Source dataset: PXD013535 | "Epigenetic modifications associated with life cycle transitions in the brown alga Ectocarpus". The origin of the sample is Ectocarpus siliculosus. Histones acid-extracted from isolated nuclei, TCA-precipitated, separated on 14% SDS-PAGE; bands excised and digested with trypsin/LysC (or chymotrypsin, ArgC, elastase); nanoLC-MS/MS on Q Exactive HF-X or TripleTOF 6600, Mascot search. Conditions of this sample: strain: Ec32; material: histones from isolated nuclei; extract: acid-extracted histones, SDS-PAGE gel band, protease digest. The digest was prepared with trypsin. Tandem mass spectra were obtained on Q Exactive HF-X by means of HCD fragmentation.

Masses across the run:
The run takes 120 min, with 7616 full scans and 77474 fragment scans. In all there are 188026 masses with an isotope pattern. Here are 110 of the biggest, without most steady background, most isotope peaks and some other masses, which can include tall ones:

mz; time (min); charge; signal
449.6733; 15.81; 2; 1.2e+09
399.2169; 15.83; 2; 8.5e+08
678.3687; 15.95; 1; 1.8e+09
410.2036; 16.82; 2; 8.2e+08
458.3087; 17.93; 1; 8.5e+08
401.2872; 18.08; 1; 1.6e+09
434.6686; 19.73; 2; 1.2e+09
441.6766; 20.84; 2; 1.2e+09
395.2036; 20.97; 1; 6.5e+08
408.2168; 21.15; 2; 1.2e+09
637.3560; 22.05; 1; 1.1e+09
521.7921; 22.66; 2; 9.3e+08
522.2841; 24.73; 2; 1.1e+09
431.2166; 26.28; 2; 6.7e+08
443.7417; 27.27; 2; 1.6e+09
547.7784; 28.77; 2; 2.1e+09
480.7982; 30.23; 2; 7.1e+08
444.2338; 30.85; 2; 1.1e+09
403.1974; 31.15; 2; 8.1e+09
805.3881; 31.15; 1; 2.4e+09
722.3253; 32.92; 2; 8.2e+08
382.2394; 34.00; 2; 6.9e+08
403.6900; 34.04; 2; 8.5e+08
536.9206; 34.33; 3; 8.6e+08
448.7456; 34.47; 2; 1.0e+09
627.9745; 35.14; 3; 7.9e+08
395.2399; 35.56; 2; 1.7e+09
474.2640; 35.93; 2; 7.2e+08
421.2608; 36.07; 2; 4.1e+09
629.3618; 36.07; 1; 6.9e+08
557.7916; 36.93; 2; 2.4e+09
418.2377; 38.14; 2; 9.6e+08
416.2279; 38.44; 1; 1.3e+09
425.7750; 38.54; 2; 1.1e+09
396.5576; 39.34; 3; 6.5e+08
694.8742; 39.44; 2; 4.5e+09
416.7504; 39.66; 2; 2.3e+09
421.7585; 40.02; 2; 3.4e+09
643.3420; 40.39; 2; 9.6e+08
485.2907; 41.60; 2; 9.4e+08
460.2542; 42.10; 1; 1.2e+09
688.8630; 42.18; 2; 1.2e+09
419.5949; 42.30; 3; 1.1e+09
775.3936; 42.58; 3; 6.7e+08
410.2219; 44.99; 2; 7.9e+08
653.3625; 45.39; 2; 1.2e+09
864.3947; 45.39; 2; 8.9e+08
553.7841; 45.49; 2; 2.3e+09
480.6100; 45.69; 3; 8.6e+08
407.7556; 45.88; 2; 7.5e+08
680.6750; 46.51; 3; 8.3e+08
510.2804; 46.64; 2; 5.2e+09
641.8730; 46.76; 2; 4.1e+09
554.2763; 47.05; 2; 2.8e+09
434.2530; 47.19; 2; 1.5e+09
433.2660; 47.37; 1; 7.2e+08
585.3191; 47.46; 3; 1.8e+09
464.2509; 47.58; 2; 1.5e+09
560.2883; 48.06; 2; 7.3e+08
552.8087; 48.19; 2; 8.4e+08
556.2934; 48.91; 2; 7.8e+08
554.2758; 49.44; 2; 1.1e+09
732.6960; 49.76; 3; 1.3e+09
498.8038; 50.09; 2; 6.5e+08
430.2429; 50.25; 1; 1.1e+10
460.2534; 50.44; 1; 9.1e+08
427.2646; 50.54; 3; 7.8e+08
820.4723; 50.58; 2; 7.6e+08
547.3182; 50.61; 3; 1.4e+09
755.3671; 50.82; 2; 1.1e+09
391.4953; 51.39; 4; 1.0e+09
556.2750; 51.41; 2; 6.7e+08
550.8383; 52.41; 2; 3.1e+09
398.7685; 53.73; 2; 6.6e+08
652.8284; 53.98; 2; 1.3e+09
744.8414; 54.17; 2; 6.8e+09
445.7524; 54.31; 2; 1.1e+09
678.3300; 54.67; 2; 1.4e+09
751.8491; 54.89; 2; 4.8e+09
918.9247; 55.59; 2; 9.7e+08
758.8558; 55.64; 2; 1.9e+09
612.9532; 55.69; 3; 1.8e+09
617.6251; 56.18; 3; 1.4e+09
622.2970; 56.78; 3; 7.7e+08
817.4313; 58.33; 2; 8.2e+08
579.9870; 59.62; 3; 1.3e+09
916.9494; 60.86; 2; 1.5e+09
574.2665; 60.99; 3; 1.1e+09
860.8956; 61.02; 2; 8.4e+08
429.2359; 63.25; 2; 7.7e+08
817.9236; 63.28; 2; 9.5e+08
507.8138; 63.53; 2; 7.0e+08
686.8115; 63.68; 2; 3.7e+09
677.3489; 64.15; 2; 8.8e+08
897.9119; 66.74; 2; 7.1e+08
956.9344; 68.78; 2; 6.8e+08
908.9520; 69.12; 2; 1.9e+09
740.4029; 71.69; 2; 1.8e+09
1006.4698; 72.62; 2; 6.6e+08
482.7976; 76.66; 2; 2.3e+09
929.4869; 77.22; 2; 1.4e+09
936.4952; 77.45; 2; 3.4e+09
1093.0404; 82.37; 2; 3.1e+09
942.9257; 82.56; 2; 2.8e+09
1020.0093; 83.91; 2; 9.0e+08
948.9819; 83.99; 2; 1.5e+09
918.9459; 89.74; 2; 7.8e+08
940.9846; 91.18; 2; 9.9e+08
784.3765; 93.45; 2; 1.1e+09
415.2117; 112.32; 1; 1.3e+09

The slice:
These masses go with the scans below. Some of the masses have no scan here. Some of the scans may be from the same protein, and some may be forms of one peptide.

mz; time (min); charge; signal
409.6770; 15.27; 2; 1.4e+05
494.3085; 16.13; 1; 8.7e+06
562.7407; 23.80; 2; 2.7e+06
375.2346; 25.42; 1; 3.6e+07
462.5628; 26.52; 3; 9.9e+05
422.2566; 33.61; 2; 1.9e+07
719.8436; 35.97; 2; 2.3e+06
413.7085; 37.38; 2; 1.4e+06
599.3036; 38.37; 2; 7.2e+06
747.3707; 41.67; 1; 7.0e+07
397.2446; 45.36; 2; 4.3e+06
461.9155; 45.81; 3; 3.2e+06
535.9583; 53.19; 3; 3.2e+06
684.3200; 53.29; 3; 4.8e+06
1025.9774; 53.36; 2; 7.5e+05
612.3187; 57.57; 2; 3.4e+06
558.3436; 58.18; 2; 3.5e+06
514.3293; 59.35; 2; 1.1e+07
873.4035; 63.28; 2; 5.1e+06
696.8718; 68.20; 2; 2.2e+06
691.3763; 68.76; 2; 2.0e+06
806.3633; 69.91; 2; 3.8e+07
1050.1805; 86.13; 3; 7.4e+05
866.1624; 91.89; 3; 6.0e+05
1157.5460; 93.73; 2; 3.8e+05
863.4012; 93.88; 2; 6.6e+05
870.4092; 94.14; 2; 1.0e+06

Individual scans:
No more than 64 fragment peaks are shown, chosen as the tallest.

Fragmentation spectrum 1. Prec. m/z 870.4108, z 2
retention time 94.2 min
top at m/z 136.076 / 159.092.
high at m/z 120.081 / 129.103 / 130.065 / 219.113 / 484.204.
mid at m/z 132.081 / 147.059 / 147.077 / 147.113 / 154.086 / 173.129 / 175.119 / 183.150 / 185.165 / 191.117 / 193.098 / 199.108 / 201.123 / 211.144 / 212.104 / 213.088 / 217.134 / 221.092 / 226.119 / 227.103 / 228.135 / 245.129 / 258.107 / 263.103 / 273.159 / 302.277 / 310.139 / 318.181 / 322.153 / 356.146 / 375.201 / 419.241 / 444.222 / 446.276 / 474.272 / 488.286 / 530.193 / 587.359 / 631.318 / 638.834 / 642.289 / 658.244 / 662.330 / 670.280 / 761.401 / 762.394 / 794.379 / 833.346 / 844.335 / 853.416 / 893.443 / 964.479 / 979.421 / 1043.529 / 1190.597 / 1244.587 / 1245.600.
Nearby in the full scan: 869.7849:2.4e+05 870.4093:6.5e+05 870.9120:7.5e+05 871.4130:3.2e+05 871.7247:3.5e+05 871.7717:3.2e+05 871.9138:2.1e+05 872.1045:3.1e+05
Proposed sequence: AFVGVLC[+71.0371]PEEQWYGA (probable, 90%)
Assigned peaks: imm. F at 120.081, imm. Y at 136.076, y2 at 147.077, imm. W at 159.092, a2 at 191.117, internal-YG-CO at 193.098, internal-PE-CO at 199.108, b2 at 219.113, internal-YG at 221.092, internal-PE at 227.103, internal-EQ at 258.107, y3 at 310.139, b3 at 318.181, internal-PEE at 356.146, b4 at 375.201, a5 at 446.276, b5 at 474.272, internal-PEEQ at 484.204, internal-C[+71.0371]PEE at 530.193, b6 at 587.359, internal-PEEQW at 670.280, b7 at 761.401, internal-PEEQWY at 833.346, y8 at 979.421, b11 at 1244.587, b11 13C at 1245.600

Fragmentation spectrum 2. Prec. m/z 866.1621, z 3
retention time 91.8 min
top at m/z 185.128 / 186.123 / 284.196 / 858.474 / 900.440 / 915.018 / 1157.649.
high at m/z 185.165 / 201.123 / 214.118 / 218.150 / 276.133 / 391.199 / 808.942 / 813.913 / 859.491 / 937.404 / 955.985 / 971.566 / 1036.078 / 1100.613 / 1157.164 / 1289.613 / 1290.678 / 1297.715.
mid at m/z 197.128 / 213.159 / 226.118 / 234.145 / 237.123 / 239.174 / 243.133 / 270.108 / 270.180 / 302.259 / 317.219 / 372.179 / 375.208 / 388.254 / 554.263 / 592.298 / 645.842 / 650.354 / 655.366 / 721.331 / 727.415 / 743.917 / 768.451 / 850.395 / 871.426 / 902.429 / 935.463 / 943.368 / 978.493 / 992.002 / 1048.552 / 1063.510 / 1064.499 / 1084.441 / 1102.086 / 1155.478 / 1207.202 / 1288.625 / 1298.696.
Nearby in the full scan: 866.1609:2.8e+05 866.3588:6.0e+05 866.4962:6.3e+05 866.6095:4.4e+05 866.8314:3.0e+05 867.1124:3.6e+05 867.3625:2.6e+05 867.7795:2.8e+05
Proposed sequence: ALVLEELLVYRPSAQGENLLAVAK (secure, 99%)
Assigned peaks: b2 at 185.128, y2-NH3 at 201.123, y2 at 218.150, b3 at 284.196, y3 at 317.219, internal-LEE at 372.179, y4 at 388.254, b6 at 655.366, y14++ at 727.415, b7 at 768.451, y15++ at 808.942, y16++ at 858.474, y17++ at 915.018, y18++ at 971.566, y19++ at 1036.078, y20++ at 1100.613, y13 at 1297.715

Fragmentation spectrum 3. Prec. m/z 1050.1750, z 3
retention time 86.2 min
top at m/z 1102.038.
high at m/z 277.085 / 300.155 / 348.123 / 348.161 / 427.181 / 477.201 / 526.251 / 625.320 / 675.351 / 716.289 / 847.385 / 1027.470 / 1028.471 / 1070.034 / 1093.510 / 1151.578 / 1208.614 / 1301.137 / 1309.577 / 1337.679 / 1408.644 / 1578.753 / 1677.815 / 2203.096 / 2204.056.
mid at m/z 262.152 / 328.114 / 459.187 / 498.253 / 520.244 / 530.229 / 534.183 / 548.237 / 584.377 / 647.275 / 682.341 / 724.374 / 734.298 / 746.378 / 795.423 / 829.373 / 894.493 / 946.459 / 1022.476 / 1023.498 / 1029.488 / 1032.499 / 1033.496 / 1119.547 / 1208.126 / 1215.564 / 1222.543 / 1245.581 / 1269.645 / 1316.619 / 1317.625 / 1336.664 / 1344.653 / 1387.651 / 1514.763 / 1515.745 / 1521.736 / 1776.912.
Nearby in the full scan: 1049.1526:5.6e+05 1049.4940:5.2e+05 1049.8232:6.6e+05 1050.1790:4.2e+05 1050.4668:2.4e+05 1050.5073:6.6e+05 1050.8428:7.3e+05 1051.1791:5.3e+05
Proposed sequence: no reliable match

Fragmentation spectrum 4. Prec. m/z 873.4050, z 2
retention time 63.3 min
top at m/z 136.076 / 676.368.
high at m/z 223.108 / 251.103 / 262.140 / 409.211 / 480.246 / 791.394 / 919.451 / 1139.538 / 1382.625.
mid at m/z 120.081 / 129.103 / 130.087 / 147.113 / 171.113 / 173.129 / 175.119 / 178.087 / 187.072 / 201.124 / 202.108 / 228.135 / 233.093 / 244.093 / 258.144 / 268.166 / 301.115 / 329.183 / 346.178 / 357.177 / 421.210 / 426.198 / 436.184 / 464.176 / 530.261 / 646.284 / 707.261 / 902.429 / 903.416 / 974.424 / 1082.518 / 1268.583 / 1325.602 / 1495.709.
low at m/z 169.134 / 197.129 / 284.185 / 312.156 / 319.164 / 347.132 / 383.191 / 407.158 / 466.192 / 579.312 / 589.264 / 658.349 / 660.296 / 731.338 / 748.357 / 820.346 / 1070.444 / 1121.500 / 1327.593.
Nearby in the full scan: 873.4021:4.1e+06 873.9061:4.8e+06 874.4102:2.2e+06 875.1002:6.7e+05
Proposed sequence: YSIGGEGYQDPVAFDK (secure, 99%)
Assigned peaks: imm. F at 120.081, y1-H2O at 129.103, y1-NH3 at 130.087, imm. Y at 136.076, y1 at 147.113, internal-PV-CO at 169.134, internal-IG at 171.113, internal-SI-CO at 173.129, internal-GE at 187.072, internal-PV at 197.129, internal-SI at 201.124, a2 at 223.108, internal-IGG at 228.135, b2-H2O at 233.093, internal-QD at 244.093, b2 at 251.103, internal-SIG at 258.144, y2 at 262.140, internal-PVA at 268.166, internal-GGEG at 301.115, internal-DPV at 312.156, b3-H2O at 346.178, internal-IGGE at 357.177, internal-DPVA at 383.191, internal-YQD at 407.158, y3 at 409.211, b4 at 421.210, internal-GYQD at 464.176, y4 at 480.246, internal-PVAFD at 530.261, y5 at 579.312, b6-H2O at 589.264, b7-H2O at 646.284, y6 at 676.368, y14++ at 748.357, y7 at 791.394, y8-NH3 at 902.429, y8 at 919.451, b10 at 1070.444, y9 at 1082.518, y10 at 1139.538, y11 at 1268.583, y12 at 1325.602, y13 at 1382.625, y14 at 1495.709

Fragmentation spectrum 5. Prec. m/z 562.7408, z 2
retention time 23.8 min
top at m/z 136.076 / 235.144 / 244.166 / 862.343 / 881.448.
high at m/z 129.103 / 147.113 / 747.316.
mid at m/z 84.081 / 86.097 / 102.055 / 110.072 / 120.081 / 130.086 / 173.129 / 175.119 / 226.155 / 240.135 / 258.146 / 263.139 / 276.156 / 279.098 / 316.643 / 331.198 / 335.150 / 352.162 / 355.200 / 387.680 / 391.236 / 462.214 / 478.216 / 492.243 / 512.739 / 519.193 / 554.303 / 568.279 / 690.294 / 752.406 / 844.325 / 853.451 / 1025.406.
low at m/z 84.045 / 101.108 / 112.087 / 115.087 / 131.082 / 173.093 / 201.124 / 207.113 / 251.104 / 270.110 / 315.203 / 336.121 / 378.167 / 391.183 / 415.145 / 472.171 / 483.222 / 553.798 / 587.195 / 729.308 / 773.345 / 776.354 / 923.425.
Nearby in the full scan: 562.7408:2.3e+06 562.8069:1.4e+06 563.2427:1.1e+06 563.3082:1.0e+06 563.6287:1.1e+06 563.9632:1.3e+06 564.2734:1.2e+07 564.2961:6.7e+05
Proposed sequence: VYDGPDSDEK (secure, 99%)
Assigned peaks: imm. E-H2O at 84.045, imm. K-NH3 at 84.081, imm. K at 101.108, imm. E at 102.055, y1-H2O at 129.103, y1-NH3 at 130.086, imm. Y at 136.076, y1 at 147.113, a2 at 235.144, internal-YD-CO at 251.104, y2-H2O at 258.146, b2 at 263.139, internal-DGP at 270.110, y2 at 276.156, internal-YD at 279.098, internal-YDG at 336.121, b3 at 378.167, y3 at 391.183, internal-PDSD at 415.145, y4 at 478.216, y6 at 690.294, y7-H2O at 729.308, y7 at 747.316, y8-H2O at 844.325, y8 at 862.343, y9 at 1025.406

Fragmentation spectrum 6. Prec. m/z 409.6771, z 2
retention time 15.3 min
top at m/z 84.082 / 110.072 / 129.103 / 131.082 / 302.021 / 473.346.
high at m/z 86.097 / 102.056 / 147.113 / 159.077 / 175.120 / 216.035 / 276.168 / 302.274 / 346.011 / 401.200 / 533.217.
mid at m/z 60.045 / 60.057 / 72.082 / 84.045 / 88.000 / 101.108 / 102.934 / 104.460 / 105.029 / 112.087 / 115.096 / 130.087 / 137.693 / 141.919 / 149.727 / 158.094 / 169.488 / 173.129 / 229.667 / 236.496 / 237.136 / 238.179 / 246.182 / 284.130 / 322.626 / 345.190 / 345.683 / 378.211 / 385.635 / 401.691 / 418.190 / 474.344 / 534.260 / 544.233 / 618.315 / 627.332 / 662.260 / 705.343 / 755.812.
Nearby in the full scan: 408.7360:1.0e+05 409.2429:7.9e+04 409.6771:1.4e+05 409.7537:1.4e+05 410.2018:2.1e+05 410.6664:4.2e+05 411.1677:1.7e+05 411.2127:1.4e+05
Proposed sequence: not identified

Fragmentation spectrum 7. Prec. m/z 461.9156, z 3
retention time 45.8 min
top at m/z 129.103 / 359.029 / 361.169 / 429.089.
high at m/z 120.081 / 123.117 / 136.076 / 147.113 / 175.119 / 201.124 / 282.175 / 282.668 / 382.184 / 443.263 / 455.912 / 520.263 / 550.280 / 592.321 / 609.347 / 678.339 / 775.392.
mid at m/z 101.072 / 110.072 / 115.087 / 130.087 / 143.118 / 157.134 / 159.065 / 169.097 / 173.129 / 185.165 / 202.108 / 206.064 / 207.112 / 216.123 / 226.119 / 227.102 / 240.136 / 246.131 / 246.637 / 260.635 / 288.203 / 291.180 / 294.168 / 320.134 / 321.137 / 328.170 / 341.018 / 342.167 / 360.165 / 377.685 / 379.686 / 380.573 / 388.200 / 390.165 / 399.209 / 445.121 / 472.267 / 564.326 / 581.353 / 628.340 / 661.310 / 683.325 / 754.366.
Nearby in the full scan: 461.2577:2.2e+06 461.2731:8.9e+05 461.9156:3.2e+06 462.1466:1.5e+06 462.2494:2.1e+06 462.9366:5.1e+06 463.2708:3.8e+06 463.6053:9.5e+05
Proposed sequence: no reliable match

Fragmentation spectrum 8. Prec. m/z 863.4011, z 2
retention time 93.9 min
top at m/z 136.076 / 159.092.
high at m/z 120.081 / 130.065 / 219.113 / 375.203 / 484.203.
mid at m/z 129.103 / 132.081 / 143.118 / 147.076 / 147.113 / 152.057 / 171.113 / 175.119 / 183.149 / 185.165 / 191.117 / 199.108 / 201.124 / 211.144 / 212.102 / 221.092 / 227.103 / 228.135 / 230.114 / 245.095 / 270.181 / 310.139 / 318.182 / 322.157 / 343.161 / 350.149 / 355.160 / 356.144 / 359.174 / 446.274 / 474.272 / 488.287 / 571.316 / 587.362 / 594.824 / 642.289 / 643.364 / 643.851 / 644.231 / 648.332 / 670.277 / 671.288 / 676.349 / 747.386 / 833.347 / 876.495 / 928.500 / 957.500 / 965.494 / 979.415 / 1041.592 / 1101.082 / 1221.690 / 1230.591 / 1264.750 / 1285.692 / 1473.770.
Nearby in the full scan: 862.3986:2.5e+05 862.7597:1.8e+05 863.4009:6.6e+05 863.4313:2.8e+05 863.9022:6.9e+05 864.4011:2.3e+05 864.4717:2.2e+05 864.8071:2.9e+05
Against scan 1, this peptide measures about 14.02 Da lighter. Shared peaks include that scan's b2, b3, b4, b5, y2, y3 and y8. Shifted by that mass: that scan's b7 to 747.386, b11 to 1230.591.
Proposed sequence: AFVGVLC[+57.0215]PEEQWYGA (secure, 99%)
Assigned peaks: imm. F at 120.081, imm. Y at 136.076, y2 at 147.076, imm. W at 159.092, a2 at 191.117, internal-PE-CO at 199.108, b2 at 219.113, internal-YG at 221.092, internal-PE at 227.103, internal-GVL at 270.181, y3 at 310.139, b3 at 318.182, internal-WY-CO at 322.157, internal-WY at 350.149, internal-PEE at 356.144, b4 at 375.203, a5 at 446.274, b5 at 474.272, internal-PEEQ at 484.203, b7 at 747.386, internal-PEEQWY at 833.347, y8 at 979.415, b11 at 1230.591

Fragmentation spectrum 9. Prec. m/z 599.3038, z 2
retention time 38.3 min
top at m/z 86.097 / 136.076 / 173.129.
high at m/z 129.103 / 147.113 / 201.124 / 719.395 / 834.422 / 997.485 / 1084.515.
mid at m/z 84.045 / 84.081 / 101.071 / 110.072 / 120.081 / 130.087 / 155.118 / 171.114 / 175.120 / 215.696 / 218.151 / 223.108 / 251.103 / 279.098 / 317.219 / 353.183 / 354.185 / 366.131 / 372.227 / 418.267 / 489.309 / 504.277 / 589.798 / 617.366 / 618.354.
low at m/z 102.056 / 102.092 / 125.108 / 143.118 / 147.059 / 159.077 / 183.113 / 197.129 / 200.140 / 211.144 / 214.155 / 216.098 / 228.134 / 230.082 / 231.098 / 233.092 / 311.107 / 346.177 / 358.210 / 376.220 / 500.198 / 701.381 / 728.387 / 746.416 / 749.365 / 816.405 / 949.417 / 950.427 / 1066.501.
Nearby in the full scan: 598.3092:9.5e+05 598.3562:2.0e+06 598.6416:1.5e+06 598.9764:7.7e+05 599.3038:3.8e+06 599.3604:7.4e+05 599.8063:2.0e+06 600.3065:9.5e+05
Proposed sequence: LSYDTEATVAK (secure, 99%)
Assigned peaks: imm. E-H2O at 84.045, imm. K-NH3 at 84.081, imm. L/I at 86.097, imm. E at 102.056, y1-H2O at 129.103, y1-NH3 at 130.087, imm. Y at 136.076, internal-VA-CO at 143.118, y1 at 147.113, internal-VA at 171.114, a2 at 173.129, b2-H2O at 183.113, y2-H2O at 200.140, b2 at 201.124, y2 at 218.151, internal-SY-CO at 223.108, internal-TE at 231.098, internal-SY-H2O at 233.092, internal-SY at 251.103, internal-YD at 279.098, y3 at 317.219, b3-H2O at 346.177, internal-SYD at 366.131, y4 at 418.267, y5 at 489.309, y7-H2O at 701.381, y7 at 719.395, y8-H2O at 816.405, y8 at 834.422, y9 at 997.485, y10-H2O at 1066.501, y10 at 1084.515

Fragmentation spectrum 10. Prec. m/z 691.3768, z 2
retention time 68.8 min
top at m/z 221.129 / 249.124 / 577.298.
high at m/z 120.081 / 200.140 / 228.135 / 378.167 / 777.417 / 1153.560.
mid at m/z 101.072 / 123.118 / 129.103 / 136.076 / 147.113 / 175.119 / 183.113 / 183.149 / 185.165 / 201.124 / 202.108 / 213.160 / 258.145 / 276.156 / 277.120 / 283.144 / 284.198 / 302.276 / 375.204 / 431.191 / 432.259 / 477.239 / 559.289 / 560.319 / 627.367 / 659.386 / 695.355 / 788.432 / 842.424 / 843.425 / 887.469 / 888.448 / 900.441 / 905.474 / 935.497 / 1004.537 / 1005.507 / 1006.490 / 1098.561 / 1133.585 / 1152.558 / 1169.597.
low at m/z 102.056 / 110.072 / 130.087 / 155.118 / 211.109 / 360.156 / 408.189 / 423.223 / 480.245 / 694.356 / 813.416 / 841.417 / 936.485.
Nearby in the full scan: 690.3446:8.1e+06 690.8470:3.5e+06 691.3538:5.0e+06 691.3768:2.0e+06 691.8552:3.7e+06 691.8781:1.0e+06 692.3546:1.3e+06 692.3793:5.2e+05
Proposed sequence: VLAYFEVVNTAR (secure, 99%)
Assigned peaks: imm. E at 102.056, imm. F at 120.081, imm. Y at 136.076, y1 at 175.119, a2 at 185.165, b2 at 213.160, b3 at 284.198, y5 at 560.319, y6 at 659.386, y7 at 788.432, y8 at 935.497, y9 at 1098.561, y10 at 1169.597
Further peaks fit a co-eluting peptide: TFEVQSLPGFEK [z=2] - y1 at 147.113, b2 at 249.124, y2 at 276.156, b3 at 378.167, y3 at 423.223, b4 at 477.239, y4 at 480.245, y5 at 577.298, y7 at 777.417, y8 at 905.474, y9 at 1004.537, y10 at 1133.585

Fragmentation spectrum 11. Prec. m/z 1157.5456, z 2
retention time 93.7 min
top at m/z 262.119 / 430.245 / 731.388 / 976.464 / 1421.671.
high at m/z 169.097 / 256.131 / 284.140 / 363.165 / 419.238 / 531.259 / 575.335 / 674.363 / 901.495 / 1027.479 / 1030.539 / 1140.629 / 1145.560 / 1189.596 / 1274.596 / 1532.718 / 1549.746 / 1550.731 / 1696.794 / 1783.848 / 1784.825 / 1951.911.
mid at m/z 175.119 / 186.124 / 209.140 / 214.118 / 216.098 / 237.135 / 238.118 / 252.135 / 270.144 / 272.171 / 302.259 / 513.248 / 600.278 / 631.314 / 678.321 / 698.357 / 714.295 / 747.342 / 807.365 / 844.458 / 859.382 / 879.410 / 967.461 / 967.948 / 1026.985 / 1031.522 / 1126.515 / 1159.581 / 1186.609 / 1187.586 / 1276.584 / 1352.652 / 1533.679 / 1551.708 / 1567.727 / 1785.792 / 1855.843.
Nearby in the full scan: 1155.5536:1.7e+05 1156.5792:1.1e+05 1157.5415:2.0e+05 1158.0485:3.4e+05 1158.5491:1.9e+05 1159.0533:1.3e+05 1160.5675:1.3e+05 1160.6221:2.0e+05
Proposed sequence: FNTPASFQFEDEGIGPFPWK (secure, 99%)
Assigned peaks: internal-PA at 169.097, internal-NT at 216.098, internal-PAS-H2O at 238.118, internal-TPA-H2O at 252.135, internal-PAS at 256.131, b2 at 262.119, internal-TPA at 270.144, internal-PW at 284.140, b3 at 363.165, y3 at 430.245, b5-H2O at 513.248, b5 at 531.259, b6-H2O at 600.278, y5 at 674.363, internal-PASFQF at 678.321, y6 at 731.388, b7-H2O at 747.342, y7 at 844.458, y8 at 901.495, y17-H2O++ at 967.461, y17-NH3++ at 967.948, y17++ at 976.464, y18++ at 1026.985, y18++ 13C at 1027.479, y9 at 1030.539, y10 at 1145.560, y11 at 1274.596, y12 at 1421.671, y13-NH3 at 1532.718, y13 at 1549.746, y14 at 1696.794, y15 at 1783.848, y17 at 1951.911

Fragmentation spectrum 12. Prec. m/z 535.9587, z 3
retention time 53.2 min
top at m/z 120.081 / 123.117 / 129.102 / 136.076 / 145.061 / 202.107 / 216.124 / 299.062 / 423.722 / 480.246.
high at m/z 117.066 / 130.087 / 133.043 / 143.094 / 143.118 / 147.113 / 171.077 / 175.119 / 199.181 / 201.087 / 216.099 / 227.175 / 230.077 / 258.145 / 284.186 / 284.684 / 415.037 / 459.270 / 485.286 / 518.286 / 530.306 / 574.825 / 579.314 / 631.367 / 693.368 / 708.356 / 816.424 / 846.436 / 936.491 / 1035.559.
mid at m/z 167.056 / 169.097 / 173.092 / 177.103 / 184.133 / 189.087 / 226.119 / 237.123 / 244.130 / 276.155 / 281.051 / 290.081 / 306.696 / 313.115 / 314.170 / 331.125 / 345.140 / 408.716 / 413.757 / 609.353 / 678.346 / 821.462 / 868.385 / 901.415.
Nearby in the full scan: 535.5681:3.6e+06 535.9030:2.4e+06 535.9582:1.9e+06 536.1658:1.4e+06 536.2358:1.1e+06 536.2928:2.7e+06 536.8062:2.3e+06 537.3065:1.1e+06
Proposed sequence: SGAELLVDKYAGQVR (secure, 99%)
Assigned peaks: a2 at 117.066, imm. Y at 136.076, b2 at 145.061, y1 at 175.119, b3 at 216.099, internal-AEL at 314.170, b4 at 345.140, y4 at 459.270, y9++ at 518.286, y5 at 530.306, y10++ at 574.825, y11++ at 631.367, y6 at 693.368, y7 at 821.462, y8 at 936.491, y9 at 1035.559

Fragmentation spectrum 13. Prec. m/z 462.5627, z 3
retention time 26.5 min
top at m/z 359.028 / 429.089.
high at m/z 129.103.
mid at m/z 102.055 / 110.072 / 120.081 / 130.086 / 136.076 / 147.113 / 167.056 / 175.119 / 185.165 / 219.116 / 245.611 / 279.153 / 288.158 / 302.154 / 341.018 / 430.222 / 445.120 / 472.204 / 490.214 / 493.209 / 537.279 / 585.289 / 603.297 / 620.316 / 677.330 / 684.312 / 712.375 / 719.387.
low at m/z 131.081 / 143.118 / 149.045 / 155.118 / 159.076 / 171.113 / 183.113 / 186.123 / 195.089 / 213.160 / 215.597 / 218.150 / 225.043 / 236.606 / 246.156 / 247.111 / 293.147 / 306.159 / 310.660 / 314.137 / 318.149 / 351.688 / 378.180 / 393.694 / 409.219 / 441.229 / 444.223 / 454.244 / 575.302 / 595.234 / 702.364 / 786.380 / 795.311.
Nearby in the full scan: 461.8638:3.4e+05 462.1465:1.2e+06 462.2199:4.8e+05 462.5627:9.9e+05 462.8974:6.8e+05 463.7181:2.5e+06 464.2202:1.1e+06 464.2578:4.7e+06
Proposed sequence: HGHGTIVM[+15.9949]GASFR (secure, 99%)
Assigned peaks: imm. H at 110.072, imm. F at 120.081, y1 at 175.119, b2 at 195.089, b5-H2O++ at 236.606, b5++ at 245.611, b6-H2O++ at 293.147, b6++ at 302.154, b3-H2O at 314.137, b7++ at 351.688, y3 at 409.219, precursor-CH4SO+++ at 441.229, b5-H2O at 472.204, b5 at 490.214, y5 at 537.279, a6 at 575.302, b6-H2O at 585.289, b6 at 603.297, y6-CH4SO at 620.316, y6 at 684.312, b7 at 702.364, y7-CH4SO at 719.387

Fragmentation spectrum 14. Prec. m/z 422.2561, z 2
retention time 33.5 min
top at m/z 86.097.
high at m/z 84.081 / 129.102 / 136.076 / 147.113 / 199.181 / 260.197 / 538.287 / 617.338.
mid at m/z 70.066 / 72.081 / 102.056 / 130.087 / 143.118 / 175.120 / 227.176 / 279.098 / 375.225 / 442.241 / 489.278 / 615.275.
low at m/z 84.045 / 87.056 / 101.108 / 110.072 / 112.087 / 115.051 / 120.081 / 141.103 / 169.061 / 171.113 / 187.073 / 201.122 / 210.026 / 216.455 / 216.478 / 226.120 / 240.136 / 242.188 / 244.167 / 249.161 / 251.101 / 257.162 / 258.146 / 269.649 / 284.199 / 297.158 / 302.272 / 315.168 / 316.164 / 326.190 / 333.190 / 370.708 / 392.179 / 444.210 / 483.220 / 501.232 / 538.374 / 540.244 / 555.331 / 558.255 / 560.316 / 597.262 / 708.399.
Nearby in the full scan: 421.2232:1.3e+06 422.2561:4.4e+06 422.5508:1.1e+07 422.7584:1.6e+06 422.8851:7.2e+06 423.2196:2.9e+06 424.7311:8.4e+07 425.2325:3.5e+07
Proposed sequence: LIGAGVTGR (secure, 98%)
Assigned peaks: imm. V at 72.081, imm. L/I at 86.097, imm. R-NH3 at 112.087, y1 at 175.120, a2 at 199.181, b2 at 227.176, internal-GVT-H2O at 240.136, internal-GVT at 258.146, b3 at 284.199, internal-GVTG at 315.168, y3-NH3 at 316.164, y3 at 333.190, y5 at 489.278, y6 at 560.316, y7 at 617.338

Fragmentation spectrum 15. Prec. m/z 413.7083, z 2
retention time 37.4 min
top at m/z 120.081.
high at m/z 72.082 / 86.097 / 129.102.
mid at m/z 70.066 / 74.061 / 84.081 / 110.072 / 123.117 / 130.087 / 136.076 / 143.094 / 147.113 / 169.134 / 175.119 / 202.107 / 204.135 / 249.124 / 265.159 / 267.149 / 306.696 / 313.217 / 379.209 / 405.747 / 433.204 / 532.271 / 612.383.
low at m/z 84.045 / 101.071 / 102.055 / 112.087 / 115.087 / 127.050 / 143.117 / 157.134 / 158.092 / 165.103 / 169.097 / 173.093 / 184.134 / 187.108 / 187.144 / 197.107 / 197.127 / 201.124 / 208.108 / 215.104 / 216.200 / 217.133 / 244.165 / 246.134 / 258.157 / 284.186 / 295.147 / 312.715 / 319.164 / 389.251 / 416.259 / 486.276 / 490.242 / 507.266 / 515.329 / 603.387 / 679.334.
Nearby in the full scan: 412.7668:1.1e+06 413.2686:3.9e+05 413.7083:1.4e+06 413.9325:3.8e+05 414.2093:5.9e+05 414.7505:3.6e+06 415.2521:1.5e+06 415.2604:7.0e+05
Proposed sequence: FFVNDGK (secure, 99%)
Assigned peaks: imm. V at 72.082, imm. K-NH3 at 84.081, imm. F at 120.081, y1-H2O at 129.102, y1-NH3 at 130.087, y1 at 147.113, y2-NH3 at 187.108, y2 at 204.135, a2 at 267.149, b2 at 295.147, y3 at 319.164, y4 at 433.204, b4-H2O at 490.242, y5 at 532.271, y6 at 679.334

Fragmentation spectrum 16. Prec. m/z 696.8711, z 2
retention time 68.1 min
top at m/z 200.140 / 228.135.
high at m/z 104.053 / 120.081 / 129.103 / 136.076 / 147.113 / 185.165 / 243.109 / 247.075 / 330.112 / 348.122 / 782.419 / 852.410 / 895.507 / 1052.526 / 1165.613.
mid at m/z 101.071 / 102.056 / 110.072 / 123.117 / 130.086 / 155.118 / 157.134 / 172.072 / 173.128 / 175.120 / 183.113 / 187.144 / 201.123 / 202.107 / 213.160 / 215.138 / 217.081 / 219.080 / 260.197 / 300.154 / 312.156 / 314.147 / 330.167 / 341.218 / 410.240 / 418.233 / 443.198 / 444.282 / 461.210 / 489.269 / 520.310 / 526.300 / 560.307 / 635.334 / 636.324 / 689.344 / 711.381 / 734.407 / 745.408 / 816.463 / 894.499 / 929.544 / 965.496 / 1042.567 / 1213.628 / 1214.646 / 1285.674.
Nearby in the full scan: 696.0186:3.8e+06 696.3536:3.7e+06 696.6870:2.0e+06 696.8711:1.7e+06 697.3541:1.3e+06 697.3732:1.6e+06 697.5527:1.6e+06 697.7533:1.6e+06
Proposed sequence: NIISLYEAAGVDK (secure, 99%)
Assigned peaks: imm. E at 102.056, y1-H2O at 129.103, y1-NH3 at 130.086, imm. Y at 136.076, y1 at 147.113, a2 at 200.140, b2 at 228.135, b3 at 341.218, b4-H2O at 410.240, y4 at 418.233, y5 at 489.269, y6 at 560.307, y7 at 689.344, y8 at 852.410, y9 at 965.496, y10 at 1052.526, y11 at 1165.613

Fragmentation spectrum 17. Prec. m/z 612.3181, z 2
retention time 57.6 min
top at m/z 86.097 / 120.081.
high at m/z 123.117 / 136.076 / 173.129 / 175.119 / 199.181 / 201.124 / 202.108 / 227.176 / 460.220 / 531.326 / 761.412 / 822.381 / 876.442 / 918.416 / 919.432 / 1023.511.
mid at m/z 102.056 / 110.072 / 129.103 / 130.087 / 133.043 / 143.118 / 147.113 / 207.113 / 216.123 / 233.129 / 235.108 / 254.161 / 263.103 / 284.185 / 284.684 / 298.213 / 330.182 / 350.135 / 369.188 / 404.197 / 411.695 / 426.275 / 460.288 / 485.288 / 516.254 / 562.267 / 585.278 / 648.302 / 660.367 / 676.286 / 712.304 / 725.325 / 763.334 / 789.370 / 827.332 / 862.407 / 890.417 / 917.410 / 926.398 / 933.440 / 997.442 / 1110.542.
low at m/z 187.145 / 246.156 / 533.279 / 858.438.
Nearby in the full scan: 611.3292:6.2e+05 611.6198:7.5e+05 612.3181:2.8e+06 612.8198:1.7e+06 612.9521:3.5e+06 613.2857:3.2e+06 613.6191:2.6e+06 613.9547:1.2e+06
Proposed sequence: LSFDTEATLAR (secure, 99%)
Assigned peaks: imm. L/I at 86.097, imm. E at 102.056, imm. F at 120.081, a2 at 173.129, y1 at 175.119, b2 at 201.124, y2 at 246.156, b3-H2O at 330.182, internal-SFD at 350.135, y4 at 460.288, y5 at 531.326, y6 at 660.367, y7 at 761.412, y8-H2O at 858.438, y8 at 876.442, y9 at 1023.511, y10 at 1110.542

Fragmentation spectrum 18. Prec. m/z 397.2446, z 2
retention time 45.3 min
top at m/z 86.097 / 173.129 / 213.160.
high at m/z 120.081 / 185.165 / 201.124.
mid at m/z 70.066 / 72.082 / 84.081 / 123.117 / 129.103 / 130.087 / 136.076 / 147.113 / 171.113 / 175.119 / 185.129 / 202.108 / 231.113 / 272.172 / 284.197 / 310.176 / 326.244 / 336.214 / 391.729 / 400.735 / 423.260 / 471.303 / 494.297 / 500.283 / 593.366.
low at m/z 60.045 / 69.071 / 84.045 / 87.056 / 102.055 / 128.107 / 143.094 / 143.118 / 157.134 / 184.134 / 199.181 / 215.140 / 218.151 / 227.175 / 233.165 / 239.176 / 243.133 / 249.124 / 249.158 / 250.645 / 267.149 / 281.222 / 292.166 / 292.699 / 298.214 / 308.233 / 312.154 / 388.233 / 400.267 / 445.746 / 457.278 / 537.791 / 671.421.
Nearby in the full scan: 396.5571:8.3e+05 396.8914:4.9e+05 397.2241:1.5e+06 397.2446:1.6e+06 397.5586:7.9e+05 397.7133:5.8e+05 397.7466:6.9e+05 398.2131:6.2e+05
Proposed sequence: SIVALYK (secure, 99%)
Assigned peaks: a1 at 60.045, imm. V at 72.082, imm. K-NH3 at 84.081, imm. L/I at 86.097, y1-H2O at 129.103, y1-NH3 at 130.087, imm. Y at 136.076, internal-VA-CO at 143.118, y1 at 147.113, internal-AL-CO at 157.134, internal-VA at 171.113, a2 at 173.129, internal-AL at 185.129, internal-IV-CO at 185.165, b2 at 201.124, internal-IV at 213.160, internal-IVA at 284.197, y2-H2O at 292.166, y2 at 310.176, y3 at 423.260, y4 at 494.297, y5 at 593.366

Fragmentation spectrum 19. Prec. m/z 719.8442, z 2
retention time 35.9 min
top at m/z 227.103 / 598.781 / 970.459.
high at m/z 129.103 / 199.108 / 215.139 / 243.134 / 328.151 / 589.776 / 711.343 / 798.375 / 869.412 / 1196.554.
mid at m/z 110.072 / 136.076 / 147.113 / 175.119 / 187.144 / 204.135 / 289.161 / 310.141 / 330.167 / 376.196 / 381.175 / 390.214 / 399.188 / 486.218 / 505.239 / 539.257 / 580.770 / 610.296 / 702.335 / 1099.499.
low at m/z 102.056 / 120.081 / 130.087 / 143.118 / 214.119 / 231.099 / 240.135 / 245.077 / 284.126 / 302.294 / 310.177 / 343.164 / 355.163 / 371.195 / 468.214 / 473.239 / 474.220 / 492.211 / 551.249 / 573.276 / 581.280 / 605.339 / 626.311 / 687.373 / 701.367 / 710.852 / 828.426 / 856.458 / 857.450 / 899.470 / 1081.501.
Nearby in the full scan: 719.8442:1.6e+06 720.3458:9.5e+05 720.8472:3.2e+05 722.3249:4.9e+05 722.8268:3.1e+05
Proposed sequence: LEPETASTAYSGGR (secure, 99%)
Assigned peaks: imm. E at 102.056, imm. Y at 136.076, y1 at 175.119, internal-EP-CO at 199.108, a2 at 215.139, internal-EP at 227.103, internal-ET at 231.099, b2 at 243.134, y3 at 289.161, internal-PET-H2O at 310.141, internal-PET at 328.151, y4 at 376.196, internal-PETA at 399.188, internal-PETAS at 486.218, y5 at 539.257, y12-H2O++ at 589.776, y12++ at 598.781, y6 at 610.296, y7 at 711.343, y8 at 798.375, y9 at 869.412, y10 at 970.459, y11-H2O at 1081.501, y11 at 1099.499, y12 at 1196.554

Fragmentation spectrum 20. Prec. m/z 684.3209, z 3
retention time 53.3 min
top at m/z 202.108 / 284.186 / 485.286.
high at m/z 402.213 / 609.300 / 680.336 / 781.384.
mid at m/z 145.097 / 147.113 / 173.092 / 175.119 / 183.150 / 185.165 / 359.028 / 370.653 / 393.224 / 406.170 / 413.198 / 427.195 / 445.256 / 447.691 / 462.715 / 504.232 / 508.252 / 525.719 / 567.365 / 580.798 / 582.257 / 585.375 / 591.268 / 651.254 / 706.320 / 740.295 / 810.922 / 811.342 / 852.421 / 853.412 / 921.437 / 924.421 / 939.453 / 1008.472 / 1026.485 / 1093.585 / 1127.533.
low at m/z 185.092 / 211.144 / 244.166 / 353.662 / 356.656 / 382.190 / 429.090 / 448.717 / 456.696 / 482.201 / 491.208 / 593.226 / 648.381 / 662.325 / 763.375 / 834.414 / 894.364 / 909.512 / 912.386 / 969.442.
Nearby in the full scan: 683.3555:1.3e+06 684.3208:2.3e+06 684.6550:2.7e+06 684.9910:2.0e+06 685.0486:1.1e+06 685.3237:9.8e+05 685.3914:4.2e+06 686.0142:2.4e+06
Proposed sequence: IPDEHNFATSSATATDAFR (secure, 99%)
Assigned peaks: y1 at 175.119, a2 at 183.150, b2 at 211.144, b6++ at 353.662, y7-H2O++ at 382.190, y3 at 393.224, b7++ at 427.195, b8++ at 462.715, b9-H2O++ at 504.232, y4 at 508.252, b11-H2O++ at 591.268, y5 at 609.300, y6-H2O at 662.325, y6 at 680.336, b6 at 706.320, internal-PDEHNF at 740.295, y7-H2O at 763.375, y7 at 781.384, y8-H2O at 834.414, y8 at 852.421, y9-H2O at 921.437, b8 at 924.421, y9 at 939.453, y18++ at 969.442, y10-H2O at 1008.472, y10 at 1026.485, y11 at 1127.533

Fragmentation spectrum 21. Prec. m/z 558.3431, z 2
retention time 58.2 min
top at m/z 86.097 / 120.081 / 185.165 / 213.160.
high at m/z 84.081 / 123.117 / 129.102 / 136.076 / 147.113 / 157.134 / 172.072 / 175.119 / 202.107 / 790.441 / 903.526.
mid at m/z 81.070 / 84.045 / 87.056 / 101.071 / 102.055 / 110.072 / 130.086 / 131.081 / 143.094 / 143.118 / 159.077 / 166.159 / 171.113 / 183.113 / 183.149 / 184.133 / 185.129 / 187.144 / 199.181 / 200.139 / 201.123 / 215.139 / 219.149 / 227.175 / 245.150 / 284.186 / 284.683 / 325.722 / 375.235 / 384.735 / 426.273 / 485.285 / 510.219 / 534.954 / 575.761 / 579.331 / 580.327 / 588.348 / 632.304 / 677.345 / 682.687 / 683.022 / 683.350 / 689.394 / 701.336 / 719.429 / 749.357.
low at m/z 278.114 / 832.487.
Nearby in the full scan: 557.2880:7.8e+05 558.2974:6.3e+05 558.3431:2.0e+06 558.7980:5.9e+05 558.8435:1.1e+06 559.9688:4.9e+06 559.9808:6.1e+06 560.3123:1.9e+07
Proposed sequence: VLLTTNVLSR (secure, 99%)
Assigned peaks: imm. L/I at 86.097, imm. N at 87.056, y1 at 175.119, a2 at 185.165, b2 at 213.160, y3 at 375.235, y5 at 588.348, y6 at 689.394, y7 at 790.441, y8 at 903.526

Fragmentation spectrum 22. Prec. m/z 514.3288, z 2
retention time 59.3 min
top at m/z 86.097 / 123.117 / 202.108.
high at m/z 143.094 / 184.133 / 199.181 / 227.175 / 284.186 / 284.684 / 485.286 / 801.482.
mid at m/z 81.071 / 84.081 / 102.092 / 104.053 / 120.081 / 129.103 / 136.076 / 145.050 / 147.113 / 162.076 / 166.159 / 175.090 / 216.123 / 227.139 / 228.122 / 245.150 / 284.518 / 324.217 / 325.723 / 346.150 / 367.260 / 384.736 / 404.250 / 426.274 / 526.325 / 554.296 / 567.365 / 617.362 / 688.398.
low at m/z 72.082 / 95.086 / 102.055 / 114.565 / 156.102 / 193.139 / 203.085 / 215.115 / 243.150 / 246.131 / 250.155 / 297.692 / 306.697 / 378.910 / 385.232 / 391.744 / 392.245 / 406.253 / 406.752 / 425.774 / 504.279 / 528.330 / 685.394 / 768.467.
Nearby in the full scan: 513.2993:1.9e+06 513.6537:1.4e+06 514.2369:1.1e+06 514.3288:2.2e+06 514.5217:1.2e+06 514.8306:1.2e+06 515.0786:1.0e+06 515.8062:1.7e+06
Proposed sequence: ILLANVGSLK (secure, 99%)
Assigned peaks: imm. V at 72.082, imm. K-NH3 at 84.081, imm. L/I at 86.097, y1-H2O at 129.103, y1 at 147.113, a2 at 199.181, b2 at 227.175, y4 at 404.250, y6 at 617.362, y7 at 688.398, b8 at 768.467, y8 at 801.482

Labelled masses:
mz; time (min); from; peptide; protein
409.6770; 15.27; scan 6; no label; -
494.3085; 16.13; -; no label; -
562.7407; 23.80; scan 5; VYDGPDSDEK; Uncharacterized protein (D7FYC5)
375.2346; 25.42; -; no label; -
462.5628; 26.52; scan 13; HGHGTIVM[+15.9949]GASFR; Transaldolase (D7FVZ8)
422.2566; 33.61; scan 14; LIGAGVTGR; Uncharacterized protein (D7FYC5)
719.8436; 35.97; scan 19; LEPETASTAYSGGR; Transaldolase (D7FVZ8)
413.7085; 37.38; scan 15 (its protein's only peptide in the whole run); FFVNDGK; Plastid lipid-associated protein/fibrillin conserved domain-containing protein (D8LH18) (rests on one peptide)
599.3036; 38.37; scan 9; LSYDTEATVAK; Transaldolase (D7FVZ8)
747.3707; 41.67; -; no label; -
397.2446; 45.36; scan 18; SIVALYK; Transaldolase (D7FVZ8)
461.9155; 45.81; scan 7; no label; -
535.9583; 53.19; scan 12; SGAELLVDKYAGQVR; Uncharacterized protein (D7FYC5)
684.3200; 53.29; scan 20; IPDEHNFATSSATATDAFR; Uncharacterized protein (D7FYC5)
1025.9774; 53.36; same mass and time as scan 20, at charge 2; IPDEHNFATSSATATDAFR; Uncharacterized protein (D7FYC5)
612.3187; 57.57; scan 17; LSFDTEATLAR; Transaldolase (D7FVZ8)
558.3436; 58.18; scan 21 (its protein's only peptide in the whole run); VLLTTNVLSR; RNA helicase (D7G332) (rests on one peptide)
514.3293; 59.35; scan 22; ILLANVGSLK; Uncharacterized protein (D7FYC5)
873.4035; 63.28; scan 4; YSIGGEGYQDPVAFDK; Uncharacterized protein (D7FYC5)
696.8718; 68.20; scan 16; NIISLYEAAGVDK; Transaldolase (D7FVZ8)
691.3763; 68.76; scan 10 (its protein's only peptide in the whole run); VLAYFEVVNTAR; Uncharacterized protein (D8LLR8) (rests on one peptide)
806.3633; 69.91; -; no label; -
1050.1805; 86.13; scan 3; no label; -
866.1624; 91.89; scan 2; ALVLEELLVYRPSAQGENLLAVAK; Mitogen-activated protein kinase (D7FIT1)
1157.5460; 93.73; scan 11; FNTPASFQFEDEGIGPFPWK; Uncharacterized protein (D7FYC5)
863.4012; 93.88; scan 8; AFVGVLC[+57.0215]PEEQWYGA; Uncharacterized protein (D7FYC5)
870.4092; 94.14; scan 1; AFVGVLC[+71.0371]PEEQWYGA; Uncharacterized protein (D7FYC5)

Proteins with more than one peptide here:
- Scans 1, 4, 5, 8, 11, 12, 14, 20 and 22: 8 peptides of Uncharacterized protein (Esi_0341_0017, D7FYC5). These scans cover residues 53-72, 74-83, 106-124, 190-205, 246-264, 287-301 and 426-440 of its 440 residues.
- Scans 9, 13, 16, 17, 18 and 19: 6 peptides of Transaldolase (Esi_0003_0136, D7FVZ8). These scans cover residues 112-122, 125-137, 469-479, 482-488, 584-596 and 631-644 of its 693 residues.